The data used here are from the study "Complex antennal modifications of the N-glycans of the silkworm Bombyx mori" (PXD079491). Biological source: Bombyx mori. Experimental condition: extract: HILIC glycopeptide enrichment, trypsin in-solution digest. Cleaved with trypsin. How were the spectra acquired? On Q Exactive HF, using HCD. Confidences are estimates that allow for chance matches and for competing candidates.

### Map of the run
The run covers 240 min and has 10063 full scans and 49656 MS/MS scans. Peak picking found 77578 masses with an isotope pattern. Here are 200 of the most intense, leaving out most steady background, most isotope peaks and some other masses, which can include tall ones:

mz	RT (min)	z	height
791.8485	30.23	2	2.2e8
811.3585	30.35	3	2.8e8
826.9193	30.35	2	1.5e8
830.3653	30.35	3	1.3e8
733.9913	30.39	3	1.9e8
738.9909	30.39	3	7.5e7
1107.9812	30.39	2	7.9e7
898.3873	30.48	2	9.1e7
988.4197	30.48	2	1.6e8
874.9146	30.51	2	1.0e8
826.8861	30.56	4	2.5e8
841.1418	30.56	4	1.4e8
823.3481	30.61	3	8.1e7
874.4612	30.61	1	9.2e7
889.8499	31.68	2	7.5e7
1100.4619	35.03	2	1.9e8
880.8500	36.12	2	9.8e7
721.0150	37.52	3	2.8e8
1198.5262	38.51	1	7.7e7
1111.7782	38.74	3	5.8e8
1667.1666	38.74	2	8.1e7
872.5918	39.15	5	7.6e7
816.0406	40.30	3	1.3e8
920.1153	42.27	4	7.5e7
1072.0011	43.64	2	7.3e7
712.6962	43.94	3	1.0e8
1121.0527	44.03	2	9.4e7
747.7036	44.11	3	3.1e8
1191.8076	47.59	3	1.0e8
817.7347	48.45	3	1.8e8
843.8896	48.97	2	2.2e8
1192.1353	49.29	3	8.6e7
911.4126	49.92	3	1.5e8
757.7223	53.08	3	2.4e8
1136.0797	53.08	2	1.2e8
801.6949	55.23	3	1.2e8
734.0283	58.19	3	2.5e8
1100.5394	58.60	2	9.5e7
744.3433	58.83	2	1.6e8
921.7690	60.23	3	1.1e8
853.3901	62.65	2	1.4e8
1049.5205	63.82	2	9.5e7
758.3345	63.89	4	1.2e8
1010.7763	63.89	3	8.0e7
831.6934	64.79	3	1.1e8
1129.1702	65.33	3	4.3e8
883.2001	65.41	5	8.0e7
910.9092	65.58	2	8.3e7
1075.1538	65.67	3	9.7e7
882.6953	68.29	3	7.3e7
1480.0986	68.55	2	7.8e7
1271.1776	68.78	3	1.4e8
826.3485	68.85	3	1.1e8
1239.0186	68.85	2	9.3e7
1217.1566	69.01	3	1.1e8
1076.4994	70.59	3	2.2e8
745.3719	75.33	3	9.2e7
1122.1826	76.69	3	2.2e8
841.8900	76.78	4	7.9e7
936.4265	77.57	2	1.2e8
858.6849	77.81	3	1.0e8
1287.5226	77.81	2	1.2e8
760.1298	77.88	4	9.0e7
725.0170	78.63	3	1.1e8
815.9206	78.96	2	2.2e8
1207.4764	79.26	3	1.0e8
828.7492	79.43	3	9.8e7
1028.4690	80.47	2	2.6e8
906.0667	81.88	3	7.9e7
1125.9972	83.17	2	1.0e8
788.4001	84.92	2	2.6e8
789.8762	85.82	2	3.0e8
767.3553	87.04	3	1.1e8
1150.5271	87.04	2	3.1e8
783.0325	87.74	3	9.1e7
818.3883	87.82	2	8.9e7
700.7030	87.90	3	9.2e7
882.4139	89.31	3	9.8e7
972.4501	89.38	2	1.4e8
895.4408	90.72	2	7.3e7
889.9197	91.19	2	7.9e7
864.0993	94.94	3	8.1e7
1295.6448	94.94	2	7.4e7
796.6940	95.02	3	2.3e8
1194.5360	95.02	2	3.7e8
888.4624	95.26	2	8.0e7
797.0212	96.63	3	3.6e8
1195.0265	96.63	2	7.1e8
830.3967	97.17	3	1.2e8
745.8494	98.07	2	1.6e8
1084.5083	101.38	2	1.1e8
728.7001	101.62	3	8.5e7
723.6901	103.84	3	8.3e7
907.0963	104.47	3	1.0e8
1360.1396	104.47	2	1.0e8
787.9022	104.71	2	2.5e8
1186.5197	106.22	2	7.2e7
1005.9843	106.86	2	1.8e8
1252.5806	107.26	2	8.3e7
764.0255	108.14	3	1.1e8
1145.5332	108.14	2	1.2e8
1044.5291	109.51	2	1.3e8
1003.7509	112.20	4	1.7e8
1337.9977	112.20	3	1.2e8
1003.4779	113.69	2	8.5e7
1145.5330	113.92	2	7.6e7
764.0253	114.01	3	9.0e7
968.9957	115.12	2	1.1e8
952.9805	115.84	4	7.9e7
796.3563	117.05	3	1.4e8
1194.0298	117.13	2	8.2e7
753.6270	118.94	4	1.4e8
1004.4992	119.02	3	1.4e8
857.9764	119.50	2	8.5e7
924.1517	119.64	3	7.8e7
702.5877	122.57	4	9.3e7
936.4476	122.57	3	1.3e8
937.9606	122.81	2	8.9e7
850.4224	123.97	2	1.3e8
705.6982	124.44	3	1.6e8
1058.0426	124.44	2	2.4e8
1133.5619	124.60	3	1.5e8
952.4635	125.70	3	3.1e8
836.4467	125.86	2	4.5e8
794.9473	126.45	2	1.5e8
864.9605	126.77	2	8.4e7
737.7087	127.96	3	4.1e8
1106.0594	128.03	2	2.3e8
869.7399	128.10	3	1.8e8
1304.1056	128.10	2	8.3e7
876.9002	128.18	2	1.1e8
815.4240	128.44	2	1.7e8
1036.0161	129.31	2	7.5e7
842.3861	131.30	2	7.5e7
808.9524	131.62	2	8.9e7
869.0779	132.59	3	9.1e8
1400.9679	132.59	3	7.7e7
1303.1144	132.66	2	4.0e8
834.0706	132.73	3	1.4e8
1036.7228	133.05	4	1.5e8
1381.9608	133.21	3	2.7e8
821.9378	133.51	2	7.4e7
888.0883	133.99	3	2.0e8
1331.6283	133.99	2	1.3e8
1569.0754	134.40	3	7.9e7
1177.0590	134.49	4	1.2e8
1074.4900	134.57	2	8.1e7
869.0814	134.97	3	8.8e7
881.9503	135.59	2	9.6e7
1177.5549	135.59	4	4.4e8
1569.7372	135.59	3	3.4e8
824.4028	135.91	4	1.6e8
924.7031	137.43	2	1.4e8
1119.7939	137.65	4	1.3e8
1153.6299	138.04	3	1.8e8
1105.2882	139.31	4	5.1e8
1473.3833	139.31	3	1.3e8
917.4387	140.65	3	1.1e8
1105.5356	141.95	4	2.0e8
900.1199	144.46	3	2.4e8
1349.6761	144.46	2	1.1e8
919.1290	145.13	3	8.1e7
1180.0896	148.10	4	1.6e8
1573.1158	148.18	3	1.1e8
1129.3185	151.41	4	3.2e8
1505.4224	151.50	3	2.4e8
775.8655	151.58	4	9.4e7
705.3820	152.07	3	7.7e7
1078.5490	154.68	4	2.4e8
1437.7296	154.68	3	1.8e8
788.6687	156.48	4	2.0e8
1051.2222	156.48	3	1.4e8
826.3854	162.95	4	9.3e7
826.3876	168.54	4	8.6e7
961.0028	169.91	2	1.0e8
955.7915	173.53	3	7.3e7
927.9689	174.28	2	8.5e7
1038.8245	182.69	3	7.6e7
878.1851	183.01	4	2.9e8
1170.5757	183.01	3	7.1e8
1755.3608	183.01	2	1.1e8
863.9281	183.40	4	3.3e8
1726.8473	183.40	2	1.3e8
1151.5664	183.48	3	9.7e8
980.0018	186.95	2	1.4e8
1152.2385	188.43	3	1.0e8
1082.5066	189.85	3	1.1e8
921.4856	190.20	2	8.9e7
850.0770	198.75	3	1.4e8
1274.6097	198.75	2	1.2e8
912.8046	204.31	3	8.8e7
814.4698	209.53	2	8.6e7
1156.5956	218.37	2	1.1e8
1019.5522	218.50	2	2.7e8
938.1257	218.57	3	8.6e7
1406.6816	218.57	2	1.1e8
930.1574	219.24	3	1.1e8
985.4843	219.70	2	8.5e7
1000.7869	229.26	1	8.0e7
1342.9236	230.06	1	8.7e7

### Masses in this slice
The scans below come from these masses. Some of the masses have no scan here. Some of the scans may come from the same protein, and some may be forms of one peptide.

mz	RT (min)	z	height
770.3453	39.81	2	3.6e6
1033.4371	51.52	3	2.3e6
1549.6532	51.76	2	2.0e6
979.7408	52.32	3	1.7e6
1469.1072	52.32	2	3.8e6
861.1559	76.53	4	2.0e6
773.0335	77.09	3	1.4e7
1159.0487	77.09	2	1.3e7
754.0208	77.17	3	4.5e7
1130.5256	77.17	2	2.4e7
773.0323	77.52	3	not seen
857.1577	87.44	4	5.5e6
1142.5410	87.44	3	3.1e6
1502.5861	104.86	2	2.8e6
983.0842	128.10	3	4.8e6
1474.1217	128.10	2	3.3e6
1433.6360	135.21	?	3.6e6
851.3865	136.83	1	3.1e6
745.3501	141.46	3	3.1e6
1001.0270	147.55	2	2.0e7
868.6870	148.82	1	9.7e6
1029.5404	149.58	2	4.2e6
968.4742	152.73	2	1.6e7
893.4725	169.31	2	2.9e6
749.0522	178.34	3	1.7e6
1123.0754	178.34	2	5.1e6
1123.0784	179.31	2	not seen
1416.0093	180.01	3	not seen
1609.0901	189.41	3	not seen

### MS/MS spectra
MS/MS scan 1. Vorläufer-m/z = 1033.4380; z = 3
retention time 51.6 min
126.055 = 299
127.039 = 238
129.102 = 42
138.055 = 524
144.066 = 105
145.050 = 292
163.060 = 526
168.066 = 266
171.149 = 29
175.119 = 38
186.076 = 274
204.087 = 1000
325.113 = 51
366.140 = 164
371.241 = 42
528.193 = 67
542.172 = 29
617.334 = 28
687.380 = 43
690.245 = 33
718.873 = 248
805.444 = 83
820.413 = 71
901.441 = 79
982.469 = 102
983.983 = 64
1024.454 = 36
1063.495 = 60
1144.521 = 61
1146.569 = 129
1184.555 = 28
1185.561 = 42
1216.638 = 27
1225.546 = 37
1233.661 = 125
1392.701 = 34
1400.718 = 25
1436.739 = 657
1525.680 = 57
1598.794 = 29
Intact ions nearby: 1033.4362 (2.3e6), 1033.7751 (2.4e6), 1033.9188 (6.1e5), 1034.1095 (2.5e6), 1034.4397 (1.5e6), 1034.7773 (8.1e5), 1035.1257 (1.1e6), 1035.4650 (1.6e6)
Proposed peptides:
- VVAN[Glycan:HexNAc2Hex9]YTSGAPVR (90%)
Peak annotations: 175.119: y1; 371.241: y3; 687.380: y7; 171.149: a2; 138.055: ox HexNAc fragment; 144.066: ox HexNAc fragment; 168.066: ox HexNAc-2H2O; 186.076: ox HexNAc-H2O; 204.087: ox HexNAc; 366.140: ox HexHexNAc; 528.193: ox Hex2HexNAc; 617.334: Y0(2+); 718.873: Y1(2+); 820.413: Y2(2+); 901.441: Y3(2+); 982.469: Y4(2+); 1063.495: Y5(2+); 1233.661: Y0; 1436.739: Y1

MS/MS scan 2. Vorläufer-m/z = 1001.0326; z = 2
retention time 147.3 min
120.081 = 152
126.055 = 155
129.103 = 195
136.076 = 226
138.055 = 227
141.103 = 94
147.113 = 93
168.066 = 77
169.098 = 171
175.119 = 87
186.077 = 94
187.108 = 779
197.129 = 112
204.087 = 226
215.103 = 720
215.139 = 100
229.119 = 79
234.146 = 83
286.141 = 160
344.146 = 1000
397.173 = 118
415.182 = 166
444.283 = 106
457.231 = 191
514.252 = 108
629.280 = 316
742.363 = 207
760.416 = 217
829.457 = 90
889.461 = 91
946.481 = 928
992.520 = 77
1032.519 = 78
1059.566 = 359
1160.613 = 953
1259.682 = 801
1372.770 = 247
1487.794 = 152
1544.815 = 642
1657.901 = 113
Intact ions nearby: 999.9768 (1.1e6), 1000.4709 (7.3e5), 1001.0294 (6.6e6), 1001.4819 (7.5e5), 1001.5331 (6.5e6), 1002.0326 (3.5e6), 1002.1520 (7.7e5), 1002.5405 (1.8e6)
Proposed peptides:
- DVEIGDIVTIGEC[Carbamidomethyl]RPLSK (99%)
Peak annotations: 147.113: y1; 234.146: y2; 444.283: y4; 760.416: y6; 889.461: y7; 946.481: y8; 1059.566: y9; 1160.613: y10; 1259.682: y11; 1372.770: y12; 1487.794: y13; 1544.815: y14; 1657.901: y15; 829.457: y15(2+); 215.103: b2; 344.146: b3; 457.231: b4; 514.252: b5; 629.280: b6; 742.363: b7; 129.103: y1-H2O; 187.108: a2; 197.129: int TI-H2O; 215.139: int TI; 229.119: int VE; 286.141: int IGD; 415.182: int EIGD

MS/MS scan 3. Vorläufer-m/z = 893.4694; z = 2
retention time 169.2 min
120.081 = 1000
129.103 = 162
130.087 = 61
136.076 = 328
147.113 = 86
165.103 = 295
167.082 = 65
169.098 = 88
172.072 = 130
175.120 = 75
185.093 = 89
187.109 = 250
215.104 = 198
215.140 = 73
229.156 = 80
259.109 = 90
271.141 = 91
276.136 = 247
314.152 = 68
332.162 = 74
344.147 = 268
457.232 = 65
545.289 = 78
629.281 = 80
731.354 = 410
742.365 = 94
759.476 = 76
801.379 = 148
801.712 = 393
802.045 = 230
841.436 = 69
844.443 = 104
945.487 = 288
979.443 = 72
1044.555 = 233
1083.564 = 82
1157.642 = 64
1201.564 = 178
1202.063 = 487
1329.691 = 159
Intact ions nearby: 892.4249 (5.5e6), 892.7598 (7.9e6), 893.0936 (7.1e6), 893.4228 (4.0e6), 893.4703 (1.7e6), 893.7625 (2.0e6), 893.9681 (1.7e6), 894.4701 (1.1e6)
Relative to scan 2, the neutral mass is about 215.13 Da lighter. Recurring here: that scan's b2, b3, b4, b6 and b7. Moved by the same mass: scan 2's y4 to 229.156 (y2 here), y6 to 545.289 (y4 here), y8 to 731.354 (y6 here), y9 to 844.443 (y7 here), y10 to 945.487 (y8 here).
Proposed peptides:
- DVEIGDIVTIGEC[Carbamidomethyl]RPL (99%)
Peak annotations: 229.156: y2; 545.289: y4; 731.354: y6; 844.443: y7; 945.487: y8; 1044.555: y9; 1157.642: y10; 1329.691: y12; 215.104: b2; 344.147: b3; 457.232: b4; 629.281: b6; 742.365: b7; 841.436: b8; 187.109: a2

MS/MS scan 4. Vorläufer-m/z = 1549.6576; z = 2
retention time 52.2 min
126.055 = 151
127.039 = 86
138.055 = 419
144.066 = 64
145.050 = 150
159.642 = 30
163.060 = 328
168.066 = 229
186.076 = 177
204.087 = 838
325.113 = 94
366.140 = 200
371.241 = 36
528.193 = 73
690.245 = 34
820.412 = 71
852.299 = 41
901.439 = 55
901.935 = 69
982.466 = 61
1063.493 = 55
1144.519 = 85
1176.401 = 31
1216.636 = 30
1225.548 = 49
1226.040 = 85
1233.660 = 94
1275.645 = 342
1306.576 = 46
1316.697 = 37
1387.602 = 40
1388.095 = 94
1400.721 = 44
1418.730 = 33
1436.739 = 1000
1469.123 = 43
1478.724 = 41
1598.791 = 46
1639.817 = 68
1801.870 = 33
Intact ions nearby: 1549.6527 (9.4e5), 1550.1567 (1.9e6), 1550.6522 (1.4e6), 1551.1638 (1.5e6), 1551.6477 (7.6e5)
Proposed peptides: not identified

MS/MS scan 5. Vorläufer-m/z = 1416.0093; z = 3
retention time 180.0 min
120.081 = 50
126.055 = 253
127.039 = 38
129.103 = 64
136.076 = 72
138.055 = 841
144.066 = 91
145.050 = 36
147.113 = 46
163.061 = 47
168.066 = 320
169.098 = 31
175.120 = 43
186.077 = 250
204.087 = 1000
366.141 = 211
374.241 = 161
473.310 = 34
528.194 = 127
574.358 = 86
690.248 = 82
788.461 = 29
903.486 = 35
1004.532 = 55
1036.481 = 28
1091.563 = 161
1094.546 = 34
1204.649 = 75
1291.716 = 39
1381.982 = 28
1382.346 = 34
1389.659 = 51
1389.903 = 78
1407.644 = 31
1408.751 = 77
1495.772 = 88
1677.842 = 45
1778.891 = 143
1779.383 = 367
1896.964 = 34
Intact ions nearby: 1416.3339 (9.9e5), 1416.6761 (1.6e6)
Proposed peptides: none found

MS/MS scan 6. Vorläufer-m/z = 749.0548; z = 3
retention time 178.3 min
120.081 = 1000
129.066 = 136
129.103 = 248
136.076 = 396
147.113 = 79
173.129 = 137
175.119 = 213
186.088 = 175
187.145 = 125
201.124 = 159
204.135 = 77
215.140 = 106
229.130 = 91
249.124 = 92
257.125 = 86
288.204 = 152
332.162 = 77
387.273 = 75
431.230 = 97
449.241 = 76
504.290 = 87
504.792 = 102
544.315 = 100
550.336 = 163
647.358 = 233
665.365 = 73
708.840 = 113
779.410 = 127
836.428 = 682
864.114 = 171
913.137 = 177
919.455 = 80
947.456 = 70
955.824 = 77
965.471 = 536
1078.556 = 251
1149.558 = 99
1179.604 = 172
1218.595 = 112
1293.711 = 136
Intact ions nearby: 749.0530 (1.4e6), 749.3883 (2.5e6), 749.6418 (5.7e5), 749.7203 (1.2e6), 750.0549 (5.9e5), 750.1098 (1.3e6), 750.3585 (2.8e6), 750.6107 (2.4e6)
Proposed peptides:
- VTFTIAGNDFTLEGNDYVLR (99%)
Peak annotations: 175.119: y1; 288.204: y2; 387.273: y3; 550.336: y4; 665.365: y5; 779.410: y6; 836.428: y7; 965.471: y8; 1078.556: y9; 1179.604: y10; 201.124: b2; 449.241: b4; 919.455: b9; 647.358: y5-H2O; 947.456: y8-H2O; 431.230: b4-H2O; 544.315: b5-H2O; 1149.558: b11-H2O; 173.129: a2; 129.066: int AG; 187.145: int TI-CO; 215.140: int TI; 249.124: int TF; 120.081: imm F; 136.076: imm Y

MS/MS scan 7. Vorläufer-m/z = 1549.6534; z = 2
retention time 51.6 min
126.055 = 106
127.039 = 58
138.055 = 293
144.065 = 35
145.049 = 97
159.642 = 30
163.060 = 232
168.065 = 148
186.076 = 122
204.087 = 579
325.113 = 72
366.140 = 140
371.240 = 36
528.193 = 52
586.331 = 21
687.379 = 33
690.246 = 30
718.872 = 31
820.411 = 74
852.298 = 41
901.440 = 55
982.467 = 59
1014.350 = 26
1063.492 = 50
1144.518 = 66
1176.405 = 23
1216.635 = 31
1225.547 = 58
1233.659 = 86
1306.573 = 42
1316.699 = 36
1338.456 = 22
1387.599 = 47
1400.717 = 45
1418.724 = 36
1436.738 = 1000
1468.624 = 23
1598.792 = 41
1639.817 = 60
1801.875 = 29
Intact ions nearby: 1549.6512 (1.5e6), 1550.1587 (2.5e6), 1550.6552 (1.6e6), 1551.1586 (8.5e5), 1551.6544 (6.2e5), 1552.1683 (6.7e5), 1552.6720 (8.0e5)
Proposed peptides:
- VVAN[Glycan:HexNAc2Hex9]YTSGAPVR (90%)
Peak annotations: 371.240: y3; 586.331: y6; 687.379: y7; 138.055: ox HexNAc fragment; 144.065: ox HexNAc fragment; 168.065: ox HexNAc-2H2O; 186.076: ox HexNAc-H2O; 204.087: ox HexNAc; 366.140: ox HexHexNAc; 528.193: ox Hex2HexNAc; 718.872: Y1(2+); 820.411: Y2(2+); 901.440: Y3(2+); 982.467: Y4(2+); 1063.492: Y5(2+); 1233.659: Y0; 1436.738: Y1; 1639.817: Y2; 1801.875: Y3

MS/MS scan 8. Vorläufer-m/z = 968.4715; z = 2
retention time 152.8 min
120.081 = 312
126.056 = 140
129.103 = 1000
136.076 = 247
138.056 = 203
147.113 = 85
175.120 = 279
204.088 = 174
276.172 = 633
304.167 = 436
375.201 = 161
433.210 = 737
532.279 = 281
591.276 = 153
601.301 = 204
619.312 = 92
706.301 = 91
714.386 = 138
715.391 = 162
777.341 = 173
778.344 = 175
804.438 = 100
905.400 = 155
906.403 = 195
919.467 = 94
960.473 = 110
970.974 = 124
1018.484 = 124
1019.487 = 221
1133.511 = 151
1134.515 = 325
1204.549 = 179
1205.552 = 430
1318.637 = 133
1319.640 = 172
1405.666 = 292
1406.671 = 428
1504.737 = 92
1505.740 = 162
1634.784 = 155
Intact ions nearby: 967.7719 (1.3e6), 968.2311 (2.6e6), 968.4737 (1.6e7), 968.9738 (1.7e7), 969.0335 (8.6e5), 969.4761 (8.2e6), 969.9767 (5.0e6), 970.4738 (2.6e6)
Proposed peptides:
- [Carbamidomethyl]-VFEVSLADLQADTDAER (75%)
Peak annotations: 175.120: y1; 375.201: y3; 591.276: y5; 706.301: y6; 777.341: y7; 905.400: y8; 1018.484: y9; 1133.511: y10; 1204.549: y11; 304.167: b2; 433.210: b3; 532.279: b4; 619.312: b5; 601.301: b5-H2O; 714.386: b6-H2O; 129.103: a1; 276.172: a2; 120.081: imm F; 778.344: y7 isotope

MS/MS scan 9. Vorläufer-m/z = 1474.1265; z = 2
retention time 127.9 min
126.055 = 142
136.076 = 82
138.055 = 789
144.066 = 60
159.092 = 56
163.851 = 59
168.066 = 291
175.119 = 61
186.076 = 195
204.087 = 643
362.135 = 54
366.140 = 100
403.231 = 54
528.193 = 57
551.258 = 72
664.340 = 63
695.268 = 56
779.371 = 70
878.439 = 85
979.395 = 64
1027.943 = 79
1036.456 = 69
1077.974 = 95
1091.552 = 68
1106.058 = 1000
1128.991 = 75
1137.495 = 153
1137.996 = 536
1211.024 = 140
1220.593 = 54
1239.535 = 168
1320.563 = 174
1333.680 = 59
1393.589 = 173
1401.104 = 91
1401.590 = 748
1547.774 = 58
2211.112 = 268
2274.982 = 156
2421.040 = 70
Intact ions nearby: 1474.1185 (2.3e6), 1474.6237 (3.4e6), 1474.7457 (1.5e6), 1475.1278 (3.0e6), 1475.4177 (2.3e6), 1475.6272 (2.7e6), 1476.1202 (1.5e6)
Proposed peptides: not identified

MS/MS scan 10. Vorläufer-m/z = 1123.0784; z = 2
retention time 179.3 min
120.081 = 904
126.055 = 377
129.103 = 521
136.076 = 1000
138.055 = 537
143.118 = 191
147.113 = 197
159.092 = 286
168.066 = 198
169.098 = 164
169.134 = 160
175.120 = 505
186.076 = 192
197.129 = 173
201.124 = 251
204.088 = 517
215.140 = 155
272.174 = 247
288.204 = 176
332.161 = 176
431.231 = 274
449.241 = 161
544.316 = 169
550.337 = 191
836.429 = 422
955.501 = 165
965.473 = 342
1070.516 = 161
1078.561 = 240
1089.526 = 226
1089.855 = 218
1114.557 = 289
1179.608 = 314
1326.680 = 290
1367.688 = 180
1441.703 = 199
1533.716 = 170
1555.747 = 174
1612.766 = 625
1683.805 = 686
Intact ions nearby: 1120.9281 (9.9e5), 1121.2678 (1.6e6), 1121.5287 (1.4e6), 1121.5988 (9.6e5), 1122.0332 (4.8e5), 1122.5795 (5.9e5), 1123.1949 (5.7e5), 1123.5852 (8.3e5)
The same neutral mass as scan 6, in a different charge state. Recurring here: that scan's b4, y1, y2, y4, y7, y8, y9 and y10.
Proposed peptides:
- VTFTIAGNDFTLEGNDYVLR (99%)
Peak annotations: 175.120: y1; 288.204: y2; 550.337: y4; 836.429: y7; 965.473: y8; 1078.561: y9; 1179.608: y10; 1326.680: y11; 1441.703: y12; 1555.747: y13; 1612.766: y14; 1683.805: y15; 201.124: b2; 449.241: b4; 431.231: b4-H2O; 544.316: b5-H2O; 1114.557: prec-NH3(2+); 197.129: int TI-H2O; 215.140: int TI; 120.081: imm F; 136.076: imm Y

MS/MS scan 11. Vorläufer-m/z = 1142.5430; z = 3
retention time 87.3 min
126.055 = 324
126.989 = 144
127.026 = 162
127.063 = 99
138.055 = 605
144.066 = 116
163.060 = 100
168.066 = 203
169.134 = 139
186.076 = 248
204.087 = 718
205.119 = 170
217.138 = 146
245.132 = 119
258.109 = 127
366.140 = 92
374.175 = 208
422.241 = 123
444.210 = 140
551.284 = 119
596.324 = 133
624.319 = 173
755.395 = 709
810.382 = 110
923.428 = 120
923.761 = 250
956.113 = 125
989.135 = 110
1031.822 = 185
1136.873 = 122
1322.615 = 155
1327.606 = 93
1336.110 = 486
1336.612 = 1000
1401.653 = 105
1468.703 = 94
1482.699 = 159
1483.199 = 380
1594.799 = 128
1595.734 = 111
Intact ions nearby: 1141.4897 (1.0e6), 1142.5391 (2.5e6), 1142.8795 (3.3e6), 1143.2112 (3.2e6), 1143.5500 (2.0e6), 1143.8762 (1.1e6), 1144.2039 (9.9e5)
Proposed peptides:
- LMELHGEGGGGKGEAGDKSERPEGYEPPVQESV (90%)
Peak annotations: 205.119: y2; 755.395: y7; 1401.653: y28(2+); 245.132: b2; 374.175: b3; 624.319: b5; 810.382: b7; 1336.110: b26(2+); 1482.699: b29(2+); 444.210: y4-H2O; 1468.703: y13-H2O; 1327.606: b26-NH3(2+); 217.138: a2; 596.324: a5; 1136.873: prec-NH3(3+); 258.109: int GEA; 422.241: int PPVQ; 551.284: int PPVQE; 1336.612: b26(2+) isotope; 1483.199: b29(2+) isotope

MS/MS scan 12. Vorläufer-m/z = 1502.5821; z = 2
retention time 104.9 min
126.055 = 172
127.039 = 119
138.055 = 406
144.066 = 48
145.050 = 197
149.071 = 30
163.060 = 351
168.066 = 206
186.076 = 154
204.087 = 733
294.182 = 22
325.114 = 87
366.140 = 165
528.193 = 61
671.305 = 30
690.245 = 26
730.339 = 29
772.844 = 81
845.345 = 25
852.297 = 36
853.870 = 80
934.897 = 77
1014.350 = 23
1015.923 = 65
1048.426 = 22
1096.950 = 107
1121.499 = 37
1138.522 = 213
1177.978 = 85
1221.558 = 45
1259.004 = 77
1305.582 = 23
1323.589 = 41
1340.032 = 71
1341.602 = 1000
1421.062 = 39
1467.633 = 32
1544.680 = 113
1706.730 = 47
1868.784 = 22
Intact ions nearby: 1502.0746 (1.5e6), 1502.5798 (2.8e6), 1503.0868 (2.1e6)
Proposed peptides:
- FFN[Glycan:HexNAc2Hex9]GTYDFK isolated at M+1 (90%)
Peak annotations: 294.182: y2; 730.339: y6; 845.345: b7; 138.055: ox HexNAc fragment; 144.066: ox HexNAc fragment; 168.066: ox HexNAc-2H2O; 186.076: ox HexNAc-H2O; 204.087: ox HexNAc; 366.140: ox HexHexNAc; 528.193: ox Hex2HexNAc; 671.305: Y1(2+); 772.844: Y2(2+); 853.870: Y3(2+); 934.897: Y4(2+); 1015.923: Y5(2+); 1138.522: Y0; 1341.602: Y1; 1544.680: Y2; 1706.730: Y3; 1868.784: Y4

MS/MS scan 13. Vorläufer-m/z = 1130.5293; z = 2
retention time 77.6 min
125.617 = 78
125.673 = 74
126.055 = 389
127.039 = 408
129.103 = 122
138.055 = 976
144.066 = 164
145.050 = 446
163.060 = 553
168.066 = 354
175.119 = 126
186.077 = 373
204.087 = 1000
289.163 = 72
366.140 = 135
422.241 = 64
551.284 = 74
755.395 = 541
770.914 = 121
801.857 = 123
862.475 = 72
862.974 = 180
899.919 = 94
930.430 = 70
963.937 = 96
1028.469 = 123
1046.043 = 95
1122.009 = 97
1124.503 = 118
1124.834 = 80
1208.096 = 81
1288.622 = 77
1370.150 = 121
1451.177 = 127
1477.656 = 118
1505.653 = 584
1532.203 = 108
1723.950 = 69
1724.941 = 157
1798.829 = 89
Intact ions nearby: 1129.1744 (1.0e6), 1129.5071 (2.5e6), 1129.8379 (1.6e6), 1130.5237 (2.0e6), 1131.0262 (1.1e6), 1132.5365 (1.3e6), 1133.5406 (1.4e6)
Proposed peptides:
- GEAGDKSERPEGYEPPVQESV (90%)
Peak annotations: 755.395: y7; 930.430: b9; 1505.653: b14; 801.857: b15(2+); 1798.829: b17; 899.919: b17(2+); 1028.469: b19(2+); 1477.656: a14; 1122.009: prec-NH3(2+); 422.241: int PPVQ; 551.284: int PPVQE

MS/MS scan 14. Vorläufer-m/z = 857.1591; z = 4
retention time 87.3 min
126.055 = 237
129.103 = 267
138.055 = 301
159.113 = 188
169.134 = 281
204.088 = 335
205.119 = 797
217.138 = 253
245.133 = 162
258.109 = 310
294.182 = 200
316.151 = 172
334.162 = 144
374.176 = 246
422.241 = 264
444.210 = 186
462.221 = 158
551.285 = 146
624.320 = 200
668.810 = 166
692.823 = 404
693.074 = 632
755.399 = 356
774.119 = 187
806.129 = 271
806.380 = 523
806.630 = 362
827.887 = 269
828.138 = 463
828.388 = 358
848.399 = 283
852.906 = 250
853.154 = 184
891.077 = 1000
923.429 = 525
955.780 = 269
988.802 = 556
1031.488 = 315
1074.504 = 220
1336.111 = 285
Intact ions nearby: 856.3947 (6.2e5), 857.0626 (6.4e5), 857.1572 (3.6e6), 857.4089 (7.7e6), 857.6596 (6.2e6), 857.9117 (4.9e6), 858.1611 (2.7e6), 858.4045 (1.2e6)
The same neutral mass as scan 11, at another charge and at about the same time. Shared peaks include that scan's b2, b3, b5, b26(2+), y2 and y7.
Proposed peptides:
- LMELHGEGGGGKGEAGDKSERPEGYEPPVQESV (90%)
Peak annotations: 205.119: y2; 334.162: y3; 462.221: y4; 755.399: y7; 245.133: b2; 374.176: b3; 624.320: b5; 1336.111: b26(2+); 891.077: b26(3+); 923.429: b27(3+); 955.780: b28(3+); 988.802: b29(3+); 1031.488: b30(3+); 1074.504: b31(3+); 316.151: y3-H2O; 444.210: y4-H2O; 217.138: a2; 852.906: prec-NH3(4+); 258.109: int QE; 294.182: int PPV; 422.241: int PPVQ; 551.285: int PPVQE; 853.154: prec-NH3(4+) isotope

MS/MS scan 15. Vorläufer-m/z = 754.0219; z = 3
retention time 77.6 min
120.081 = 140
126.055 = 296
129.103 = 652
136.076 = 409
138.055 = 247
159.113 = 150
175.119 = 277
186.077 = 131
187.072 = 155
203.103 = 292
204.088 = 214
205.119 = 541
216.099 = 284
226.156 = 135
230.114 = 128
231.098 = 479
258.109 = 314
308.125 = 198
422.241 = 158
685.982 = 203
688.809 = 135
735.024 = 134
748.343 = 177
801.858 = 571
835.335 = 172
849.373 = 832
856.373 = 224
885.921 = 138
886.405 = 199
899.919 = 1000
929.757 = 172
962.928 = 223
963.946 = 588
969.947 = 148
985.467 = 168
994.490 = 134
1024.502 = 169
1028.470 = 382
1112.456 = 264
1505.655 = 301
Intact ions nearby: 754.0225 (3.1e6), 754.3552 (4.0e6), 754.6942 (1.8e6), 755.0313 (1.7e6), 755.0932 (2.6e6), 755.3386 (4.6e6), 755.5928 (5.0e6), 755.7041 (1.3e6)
The same neutral mass as scan 13, in a different charge state and at about the same time. Recurring here: scan 13's b14, b15(2+), b17(2+) and b19(2+).
Proposed peptides:
- GEAGDKSERPEGYEPPVQESV (90%)
Peak annotations: 205.119: y2; 187.072: b2; 258.109: b3; 688.809: b13(2+); 1505.655: b14; 801.858: b15(2+); 899.919: b17(2+); 963.946: b18(2+); 1028.470: b19(2+); 230.114: a3; 748.343: prec-NH3(3+); 422.241: int PPVQ; 136.076: imm Y

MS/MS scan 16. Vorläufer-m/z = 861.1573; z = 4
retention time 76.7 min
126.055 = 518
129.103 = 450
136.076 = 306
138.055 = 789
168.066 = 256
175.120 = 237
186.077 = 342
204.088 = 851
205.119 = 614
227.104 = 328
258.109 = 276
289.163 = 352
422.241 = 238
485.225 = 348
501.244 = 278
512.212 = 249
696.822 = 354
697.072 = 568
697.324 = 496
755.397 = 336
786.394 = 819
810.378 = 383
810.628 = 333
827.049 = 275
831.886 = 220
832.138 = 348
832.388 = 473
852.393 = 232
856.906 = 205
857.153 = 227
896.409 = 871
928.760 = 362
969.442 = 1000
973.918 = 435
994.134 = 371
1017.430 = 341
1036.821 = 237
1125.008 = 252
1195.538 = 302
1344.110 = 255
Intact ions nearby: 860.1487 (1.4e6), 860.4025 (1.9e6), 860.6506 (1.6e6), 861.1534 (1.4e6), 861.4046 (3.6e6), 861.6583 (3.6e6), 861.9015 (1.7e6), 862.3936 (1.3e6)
Relative to scan 14, this peptide measures about 15.99 Da heavier. Recurring here: scan 14's y2 and y7. Shifted by that mass, divided by the ion's charge: scan 14's b26(2+) to 1344.110, b26(3+) to 896.409, b27(3+) to 928.760, b29(3+) to 994.134, b30(3+) to 1036.821.
Proposed peptides:
- LM[Oxidation]ELHGEGGGGKGEAGDKSERPEGYEPPVQESV (60%)
Peak annotations: 205.119: y2; 755.397: y7; 1344.110: b26(2+); 896.409: b26(3+); 928.760: b27(3+); 994.134: b29(3+); 1036.821: b30(3+); 969.442: b20-H2O(2+); 856.906: prec-NH3(4+); 258.109: int GEA; 422.241: int PPVQ; 136.076: imm Y; 857.153: prec-NH3(4+) isotope

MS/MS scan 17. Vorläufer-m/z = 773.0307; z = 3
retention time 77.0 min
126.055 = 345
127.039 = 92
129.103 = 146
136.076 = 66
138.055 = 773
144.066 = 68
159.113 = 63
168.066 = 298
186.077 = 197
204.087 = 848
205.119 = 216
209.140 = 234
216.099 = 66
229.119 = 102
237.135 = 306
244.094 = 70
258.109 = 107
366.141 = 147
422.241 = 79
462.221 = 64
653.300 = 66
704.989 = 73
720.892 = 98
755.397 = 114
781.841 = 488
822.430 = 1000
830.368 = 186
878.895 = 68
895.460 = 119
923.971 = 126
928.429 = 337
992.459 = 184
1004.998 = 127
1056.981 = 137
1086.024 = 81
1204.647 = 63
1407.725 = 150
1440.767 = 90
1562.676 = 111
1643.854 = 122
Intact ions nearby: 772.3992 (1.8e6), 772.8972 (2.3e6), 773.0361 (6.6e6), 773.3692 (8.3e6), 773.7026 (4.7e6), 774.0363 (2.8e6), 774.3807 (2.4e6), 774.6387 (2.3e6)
Proposed peptides: unassigned

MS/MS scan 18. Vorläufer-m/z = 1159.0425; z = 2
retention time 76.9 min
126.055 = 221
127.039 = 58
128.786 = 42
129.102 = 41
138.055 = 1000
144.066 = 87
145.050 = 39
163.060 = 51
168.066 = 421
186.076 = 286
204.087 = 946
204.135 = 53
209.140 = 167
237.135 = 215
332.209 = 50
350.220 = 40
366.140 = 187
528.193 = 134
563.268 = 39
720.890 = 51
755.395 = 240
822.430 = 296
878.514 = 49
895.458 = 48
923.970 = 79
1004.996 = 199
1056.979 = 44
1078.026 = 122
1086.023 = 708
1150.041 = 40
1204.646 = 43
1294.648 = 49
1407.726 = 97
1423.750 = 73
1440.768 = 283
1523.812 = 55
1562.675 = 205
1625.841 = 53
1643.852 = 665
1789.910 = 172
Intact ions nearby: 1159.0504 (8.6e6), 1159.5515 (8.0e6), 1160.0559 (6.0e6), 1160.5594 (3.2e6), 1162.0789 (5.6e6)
Proposed peptides: no confident match

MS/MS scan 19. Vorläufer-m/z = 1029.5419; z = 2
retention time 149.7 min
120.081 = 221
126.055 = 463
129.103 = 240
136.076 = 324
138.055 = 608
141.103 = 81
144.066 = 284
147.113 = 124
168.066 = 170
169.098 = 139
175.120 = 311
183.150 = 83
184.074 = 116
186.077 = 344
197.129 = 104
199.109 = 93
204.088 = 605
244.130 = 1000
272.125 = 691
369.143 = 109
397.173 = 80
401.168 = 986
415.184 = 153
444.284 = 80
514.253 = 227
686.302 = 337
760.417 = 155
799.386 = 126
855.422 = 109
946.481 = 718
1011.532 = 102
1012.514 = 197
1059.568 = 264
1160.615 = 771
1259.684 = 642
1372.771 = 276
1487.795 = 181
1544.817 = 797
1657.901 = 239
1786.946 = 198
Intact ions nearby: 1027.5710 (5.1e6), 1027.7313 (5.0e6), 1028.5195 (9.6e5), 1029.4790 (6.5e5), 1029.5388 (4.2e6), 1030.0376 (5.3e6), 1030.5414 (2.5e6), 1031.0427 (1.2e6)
Compared with scan 2, this peptide measures about 57.02 Da heavier. Recurring here: scan 2's y8, y9, y10, y11, y12, y13, y14 and y15. Moved by the same mass: scan 2's b2 to 272.125, b3 to 401.168, b4 to 514.253, b6 to 686.302, b7 to 799.386.
Proposed peptides:
- [Carbamidomethyl]-DVEIGDIVTIGEC[Carbamidomethyl]RPLSK (65%)
Peak annotations: 147.113: y1; 444.284: y4; 760.417: y6; 946.481: y8; 1059.568: y9; 1160.615: y10; 1259.684: y11; 1372.771: y12; 1487.795: y13; 1544.817: y14; 1657.901: y15; 1786.946: y16; 272.125: b2; 401.168: b3; 514.253: b4; 686.302: b6; 799.386: b7; 129.103: y1-H2O; 244.130: a2; 415.184: int EIGD

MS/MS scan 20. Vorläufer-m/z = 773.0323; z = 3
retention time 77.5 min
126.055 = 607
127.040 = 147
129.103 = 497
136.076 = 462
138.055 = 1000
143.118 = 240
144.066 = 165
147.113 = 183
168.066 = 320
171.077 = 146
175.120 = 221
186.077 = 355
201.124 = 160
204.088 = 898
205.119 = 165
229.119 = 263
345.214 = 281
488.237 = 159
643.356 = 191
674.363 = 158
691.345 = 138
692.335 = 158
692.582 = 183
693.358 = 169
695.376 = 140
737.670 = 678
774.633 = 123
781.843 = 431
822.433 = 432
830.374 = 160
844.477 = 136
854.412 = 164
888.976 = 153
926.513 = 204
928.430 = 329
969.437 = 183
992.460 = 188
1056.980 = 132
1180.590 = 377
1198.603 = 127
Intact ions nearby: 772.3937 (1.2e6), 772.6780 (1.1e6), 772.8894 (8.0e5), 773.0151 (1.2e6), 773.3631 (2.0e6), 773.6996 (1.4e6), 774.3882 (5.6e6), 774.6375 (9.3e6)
Proposed peptides: not identified

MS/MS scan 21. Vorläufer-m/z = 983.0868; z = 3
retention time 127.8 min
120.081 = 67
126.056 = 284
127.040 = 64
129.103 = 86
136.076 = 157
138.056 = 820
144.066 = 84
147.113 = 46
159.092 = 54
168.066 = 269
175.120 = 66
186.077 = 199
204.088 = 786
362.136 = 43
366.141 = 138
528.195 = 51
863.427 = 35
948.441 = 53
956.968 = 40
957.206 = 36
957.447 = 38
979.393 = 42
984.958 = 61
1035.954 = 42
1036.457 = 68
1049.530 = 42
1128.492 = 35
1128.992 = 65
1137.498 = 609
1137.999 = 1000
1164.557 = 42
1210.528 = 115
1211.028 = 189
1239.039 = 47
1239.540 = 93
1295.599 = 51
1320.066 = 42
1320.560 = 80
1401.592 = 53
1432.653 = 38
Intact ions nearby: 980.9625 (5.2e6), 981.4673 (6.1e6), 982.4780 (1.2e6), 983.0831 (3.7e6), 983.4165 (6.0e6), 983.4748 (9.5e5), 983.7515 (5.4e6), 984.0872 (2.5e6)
Proposed peptides: no peptide assigned

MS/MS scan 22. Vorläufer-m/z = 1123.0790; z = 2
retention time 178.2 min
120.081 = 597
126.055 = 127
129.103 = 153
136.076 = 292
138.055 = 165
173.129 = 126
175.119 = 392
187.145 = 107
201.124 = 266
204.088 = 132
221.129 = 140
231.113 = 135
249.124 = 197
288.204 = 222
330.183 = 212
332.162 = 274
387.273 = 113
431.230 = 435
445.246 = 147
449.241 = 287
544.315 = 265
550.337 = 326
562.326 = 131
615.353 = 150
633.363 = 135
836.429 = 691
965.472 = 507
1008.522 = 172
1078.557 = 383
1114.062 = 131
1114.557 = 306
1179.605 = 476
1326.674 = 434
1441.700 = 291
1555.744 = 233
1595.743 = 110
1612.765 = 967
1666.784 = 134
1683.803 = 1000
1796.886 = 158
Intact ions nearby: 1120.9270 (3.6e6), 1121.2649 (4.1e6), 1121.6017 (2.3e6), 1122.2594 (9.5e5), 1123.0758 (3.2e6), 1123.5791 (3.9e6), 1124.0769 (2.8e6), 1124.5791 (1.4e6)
The same neutral mass as scan 6, in a different charge state and at about the same time. Shared peaks include scan 6's y1, y2, y3, y4, y7, y8, y9 and y10.
Proposed peptides:
- VTFTIAGNDFTLEGNDYVLR (99%)
Peak annotations: 175.119: y1; 288.204: y2; 387.273: y3; 550.337: y4; 836.429: y7; 965.472: y8; 1078.557: y9; 1179.605: y10; 1326.674: y11; 1441.700: y12; 1555.744: y13; 1612.765: y14; 1683.803: y15; 1796.886: y16; 201.124: b2; 449.241: b4; 562.326: b5; 633.363: b6; 1595.743: y14-NH3; 1666.784: y15-NH3; 330.183: b3-H2O; 431.230: b4-H2O; 544.315: b5-H2O; 615.353: b6-H2O; 173.129: a2; 1114.062: prec-H2O(2+); 1114.557: prec-NH3(2+); 221.129: int TF-CO; 231.113: int TF-H2O; 249.124: int TF; 120.081: imm F; 136.076: imm Y

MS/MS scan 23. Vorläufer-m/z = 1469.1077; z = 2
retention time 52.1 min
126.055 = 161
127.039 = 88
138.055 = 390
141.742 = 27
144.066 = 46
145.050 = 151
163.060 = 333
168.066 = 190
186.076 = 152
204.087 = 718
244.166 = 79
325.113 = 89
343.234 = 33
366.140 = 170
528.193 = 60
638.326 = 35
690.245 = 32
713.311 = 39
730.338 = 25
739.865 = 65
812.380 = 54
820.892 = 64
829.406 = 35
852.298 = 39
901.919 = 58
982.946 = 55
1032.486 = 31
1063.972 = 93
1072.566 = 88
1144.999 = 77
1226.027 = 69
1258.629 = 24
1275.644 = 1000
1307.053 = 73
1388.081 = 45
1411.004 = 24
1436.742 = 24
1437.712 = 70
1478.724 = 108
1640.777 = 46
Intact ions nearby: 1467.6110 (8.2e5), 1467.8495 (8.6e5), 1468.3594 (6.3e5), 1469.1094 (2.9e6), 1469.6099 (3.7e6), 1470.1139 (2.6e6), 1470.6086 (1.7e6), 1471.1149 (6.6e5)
Proposed peptides:
- NDN[Glycan:HexNAc2Hex9]SSLVVPK (90%)
Peak annotations: 244.166: y2; 343.234: y3; 730.338: b7; 829.406: b8; 713.311: b7-NH3; 812.380: b8-NH3; 138.055: ox HexNAc fragment; 144.066: ox HexNAc fragment; 168.066: ox HexNAc-2H2O; 186.076: ox HexNAc-H2O; 204.087: ox HexNAc; 366.140: ox HexHexNAc; 528.193: ox Hex2HexNAc; 638.326: Y1(2+); 739.865: Y2(2+); 820.892: Y3(2+); 901.919: Y4(2+); 982.946: Y5(2+); 1072.566: Y0; 1275.644: Y1; 1478.724: Y2; 1640.777: Y3

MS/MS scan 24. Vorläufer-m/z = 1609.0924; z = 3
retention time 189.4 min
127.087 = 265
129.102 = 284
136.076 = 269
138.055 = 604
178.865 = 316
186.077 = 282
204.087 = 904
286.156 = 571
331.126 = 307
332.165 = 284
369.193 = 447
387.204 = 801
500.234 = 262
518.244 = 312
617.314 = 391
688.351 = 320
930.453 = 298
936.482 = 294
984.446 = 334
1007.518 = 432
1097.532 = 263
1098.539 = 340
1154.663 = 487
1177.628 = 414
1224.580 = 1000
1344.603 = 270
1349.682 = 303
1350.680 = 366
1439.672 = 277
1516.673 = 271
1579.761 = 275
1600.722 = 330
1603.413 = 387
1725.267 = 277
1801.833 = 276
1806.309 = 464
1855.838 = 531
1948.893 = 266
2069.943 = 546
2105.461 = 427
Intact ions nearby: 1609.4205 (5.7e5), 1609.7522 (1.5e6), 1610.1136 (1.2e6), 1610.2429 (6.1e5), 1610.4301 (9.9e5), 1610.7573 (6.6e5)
Proposed peptides: no confident match

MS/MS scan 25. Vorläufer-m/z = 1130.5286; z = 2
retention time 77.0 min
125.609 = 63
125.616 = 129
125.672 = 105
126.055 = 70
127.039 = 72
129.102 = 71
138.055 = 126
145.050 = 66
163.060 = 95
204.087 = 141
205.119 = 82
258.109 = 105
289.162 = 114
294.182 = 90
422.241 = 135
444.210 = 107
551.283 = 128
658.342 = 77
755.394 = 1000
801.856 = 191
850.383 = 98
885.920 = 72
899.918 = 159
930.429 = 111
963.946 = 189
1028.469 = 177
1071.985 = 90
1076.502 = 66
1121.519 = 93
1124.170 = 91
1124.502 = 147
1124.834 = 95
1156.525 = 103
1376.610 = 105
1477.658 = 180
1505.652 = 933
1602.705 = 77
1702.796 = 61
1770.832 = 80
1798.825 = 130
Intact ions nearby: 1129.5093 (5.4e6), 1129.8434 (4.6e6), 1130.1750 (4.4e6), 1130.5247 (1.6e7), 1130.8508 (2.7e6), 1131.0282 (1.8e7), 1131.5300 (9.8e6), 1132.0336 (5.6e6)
The same neutral mass as scan 15, in a different charge state. Shared peaks include scan 15's b3, b14, b15(2+), b17(2+), b18(2+), b19(2+) and y2.
Proposed peptides:
- GEAGDKSERPEGYEPPVQESV (99%)
Peak annotations: 205.119: y2; 658.342: y6; 755.394: y7; 1702.796: y15; 258.109: b3; 930.429: b9; 1156.525: b11; 1376.610: b13; 1505.652: b14; 1602.705: b15; 801.856: b15(2+); 850.383: b16(2+); 1798.825: b17; 899.918: b17(2+); 963.946: b18(2+); 1028.469: b19(2+); 1071.985: b20(2+); 444.210: y4-H2O; 1477.658: a14; 1770.832: a17; 1121.519: prec-H2O(2+); 294.182: int PPV; 422.241: int PPVQ; 551.283: int PPVQE

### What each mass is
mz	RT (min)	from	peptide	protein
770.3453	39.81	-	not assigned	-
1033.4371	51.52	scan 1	VVAN[Glycan:HexNAc2Hex9]YTSGAPVR	CD109 antigen (A0A8R2M5Y3)
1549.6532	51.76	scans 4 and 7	VVAN[Glycan:HexNAc2Hex9]YTSGAPVR	CD109 antigen (A0A8R2M5Y3)
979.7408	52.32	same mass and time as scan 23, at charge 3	NDN[Glycan:HexNAc2Hex9]SSLVVPK	CD109 antigen (A0A8R2M5Y3)
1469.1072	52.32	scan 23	NDN[Glycan:HexNAc2Hex9]SSLVVPK	CD109 antigen (A0A8R2M5Y3)
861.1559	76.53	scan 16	LM[Oxidation]ELHGEGGGGKGEAGDKSERPEGYEPPVQESV (uncertain)	Small ribosomal subunit protein eS1 (Q64FN2), if the peptide is right
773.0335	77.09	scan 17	not assigned	-
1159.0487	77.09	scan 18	not assigned	-
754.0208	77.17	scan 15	GEAGDKSERPEGYEPPVQESV	Small ribosomal subunit protein eS1 (Q64FN2)
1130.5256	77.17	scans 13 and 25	GEAGDKSERPEGYEPPVQESV	Small ribosomal subunit protein eS1 (Q64FN2)
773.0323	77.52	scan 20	not assigned	-
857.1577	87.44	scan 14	LMELHGEGGGGKGEAGDKSERPEGYEPPVQESV	Small ribosomal subunit protein eS1 (Q64FN2)
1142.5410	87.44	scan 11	LMELHGEGGGGKGEAGDKSERPEGYEPPVQESV	Small ribosomal subunit protein eS1 (Q64FN2)
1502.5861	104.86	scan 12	FFN[Glycan:HexNAc2Hex9]GTYDFK isolated at M+1	CD109 antigen (A0A8R2M5Y3)
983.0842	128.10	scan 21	not assigned	-
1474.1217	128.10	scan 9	not assigned	-
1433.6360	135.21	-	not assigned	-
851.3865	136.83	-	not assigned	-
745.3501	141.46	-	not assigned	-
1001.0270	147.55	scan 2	DVEIGDIVTIGEC[Carbamidomethyl]RPLSK	RpS11-1
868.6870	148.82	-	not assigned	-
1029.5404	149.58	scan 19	[Carbamidomethyl]-DVEIGDIVTIGEC[Carbamidomethyl]RPLSK (uncertain)	RpS11-1, if the peptide is right
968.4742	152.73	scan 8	[Carbamidomethyl]-VFEVSLADLQADTDAER (uncertain)	Small ribosomal subunit protein eS1 (Q64FN2), if the peptide is right
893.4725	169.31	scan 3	DVEIGDIVTIGEC[Carbamidomethyl]RPL	RpS11-1
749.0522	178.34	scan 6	VTFTIAGNDFTLEGNDYVLR	CatD
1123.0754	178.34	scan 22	VTFTIAGNDFTLEGNDYVLR	CatD
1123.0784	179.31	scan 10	VTFTIAGNDFTLEGNDYVLR	CatD
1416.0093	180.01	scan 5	not assigned	-
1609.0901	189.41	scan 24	not assigned	-

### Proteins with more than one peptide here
- Scans 1, 7, 12 and 23: 3 peptides of CD109 antigen (A0A8R2M5Y3). These scans cover residues 349-360, 509-517 and 1337-1346 of its 1815 residues.
- Scans 2 and 3: 2 peptides of Small ribosomal subunit protein uS17 (RpS11-1, Q5UAN3). These scans cover residues 117-134 of its 156 residues. Scan 19 may belong here too.
- Scans 11, 13, 14, 15 and 25: 2 peptides of Small ribosomal subunit protein eS1 (Q64FN2). These scans cover residues 231-263 of its 263 residues. Scans 8 and 16 may belong here too.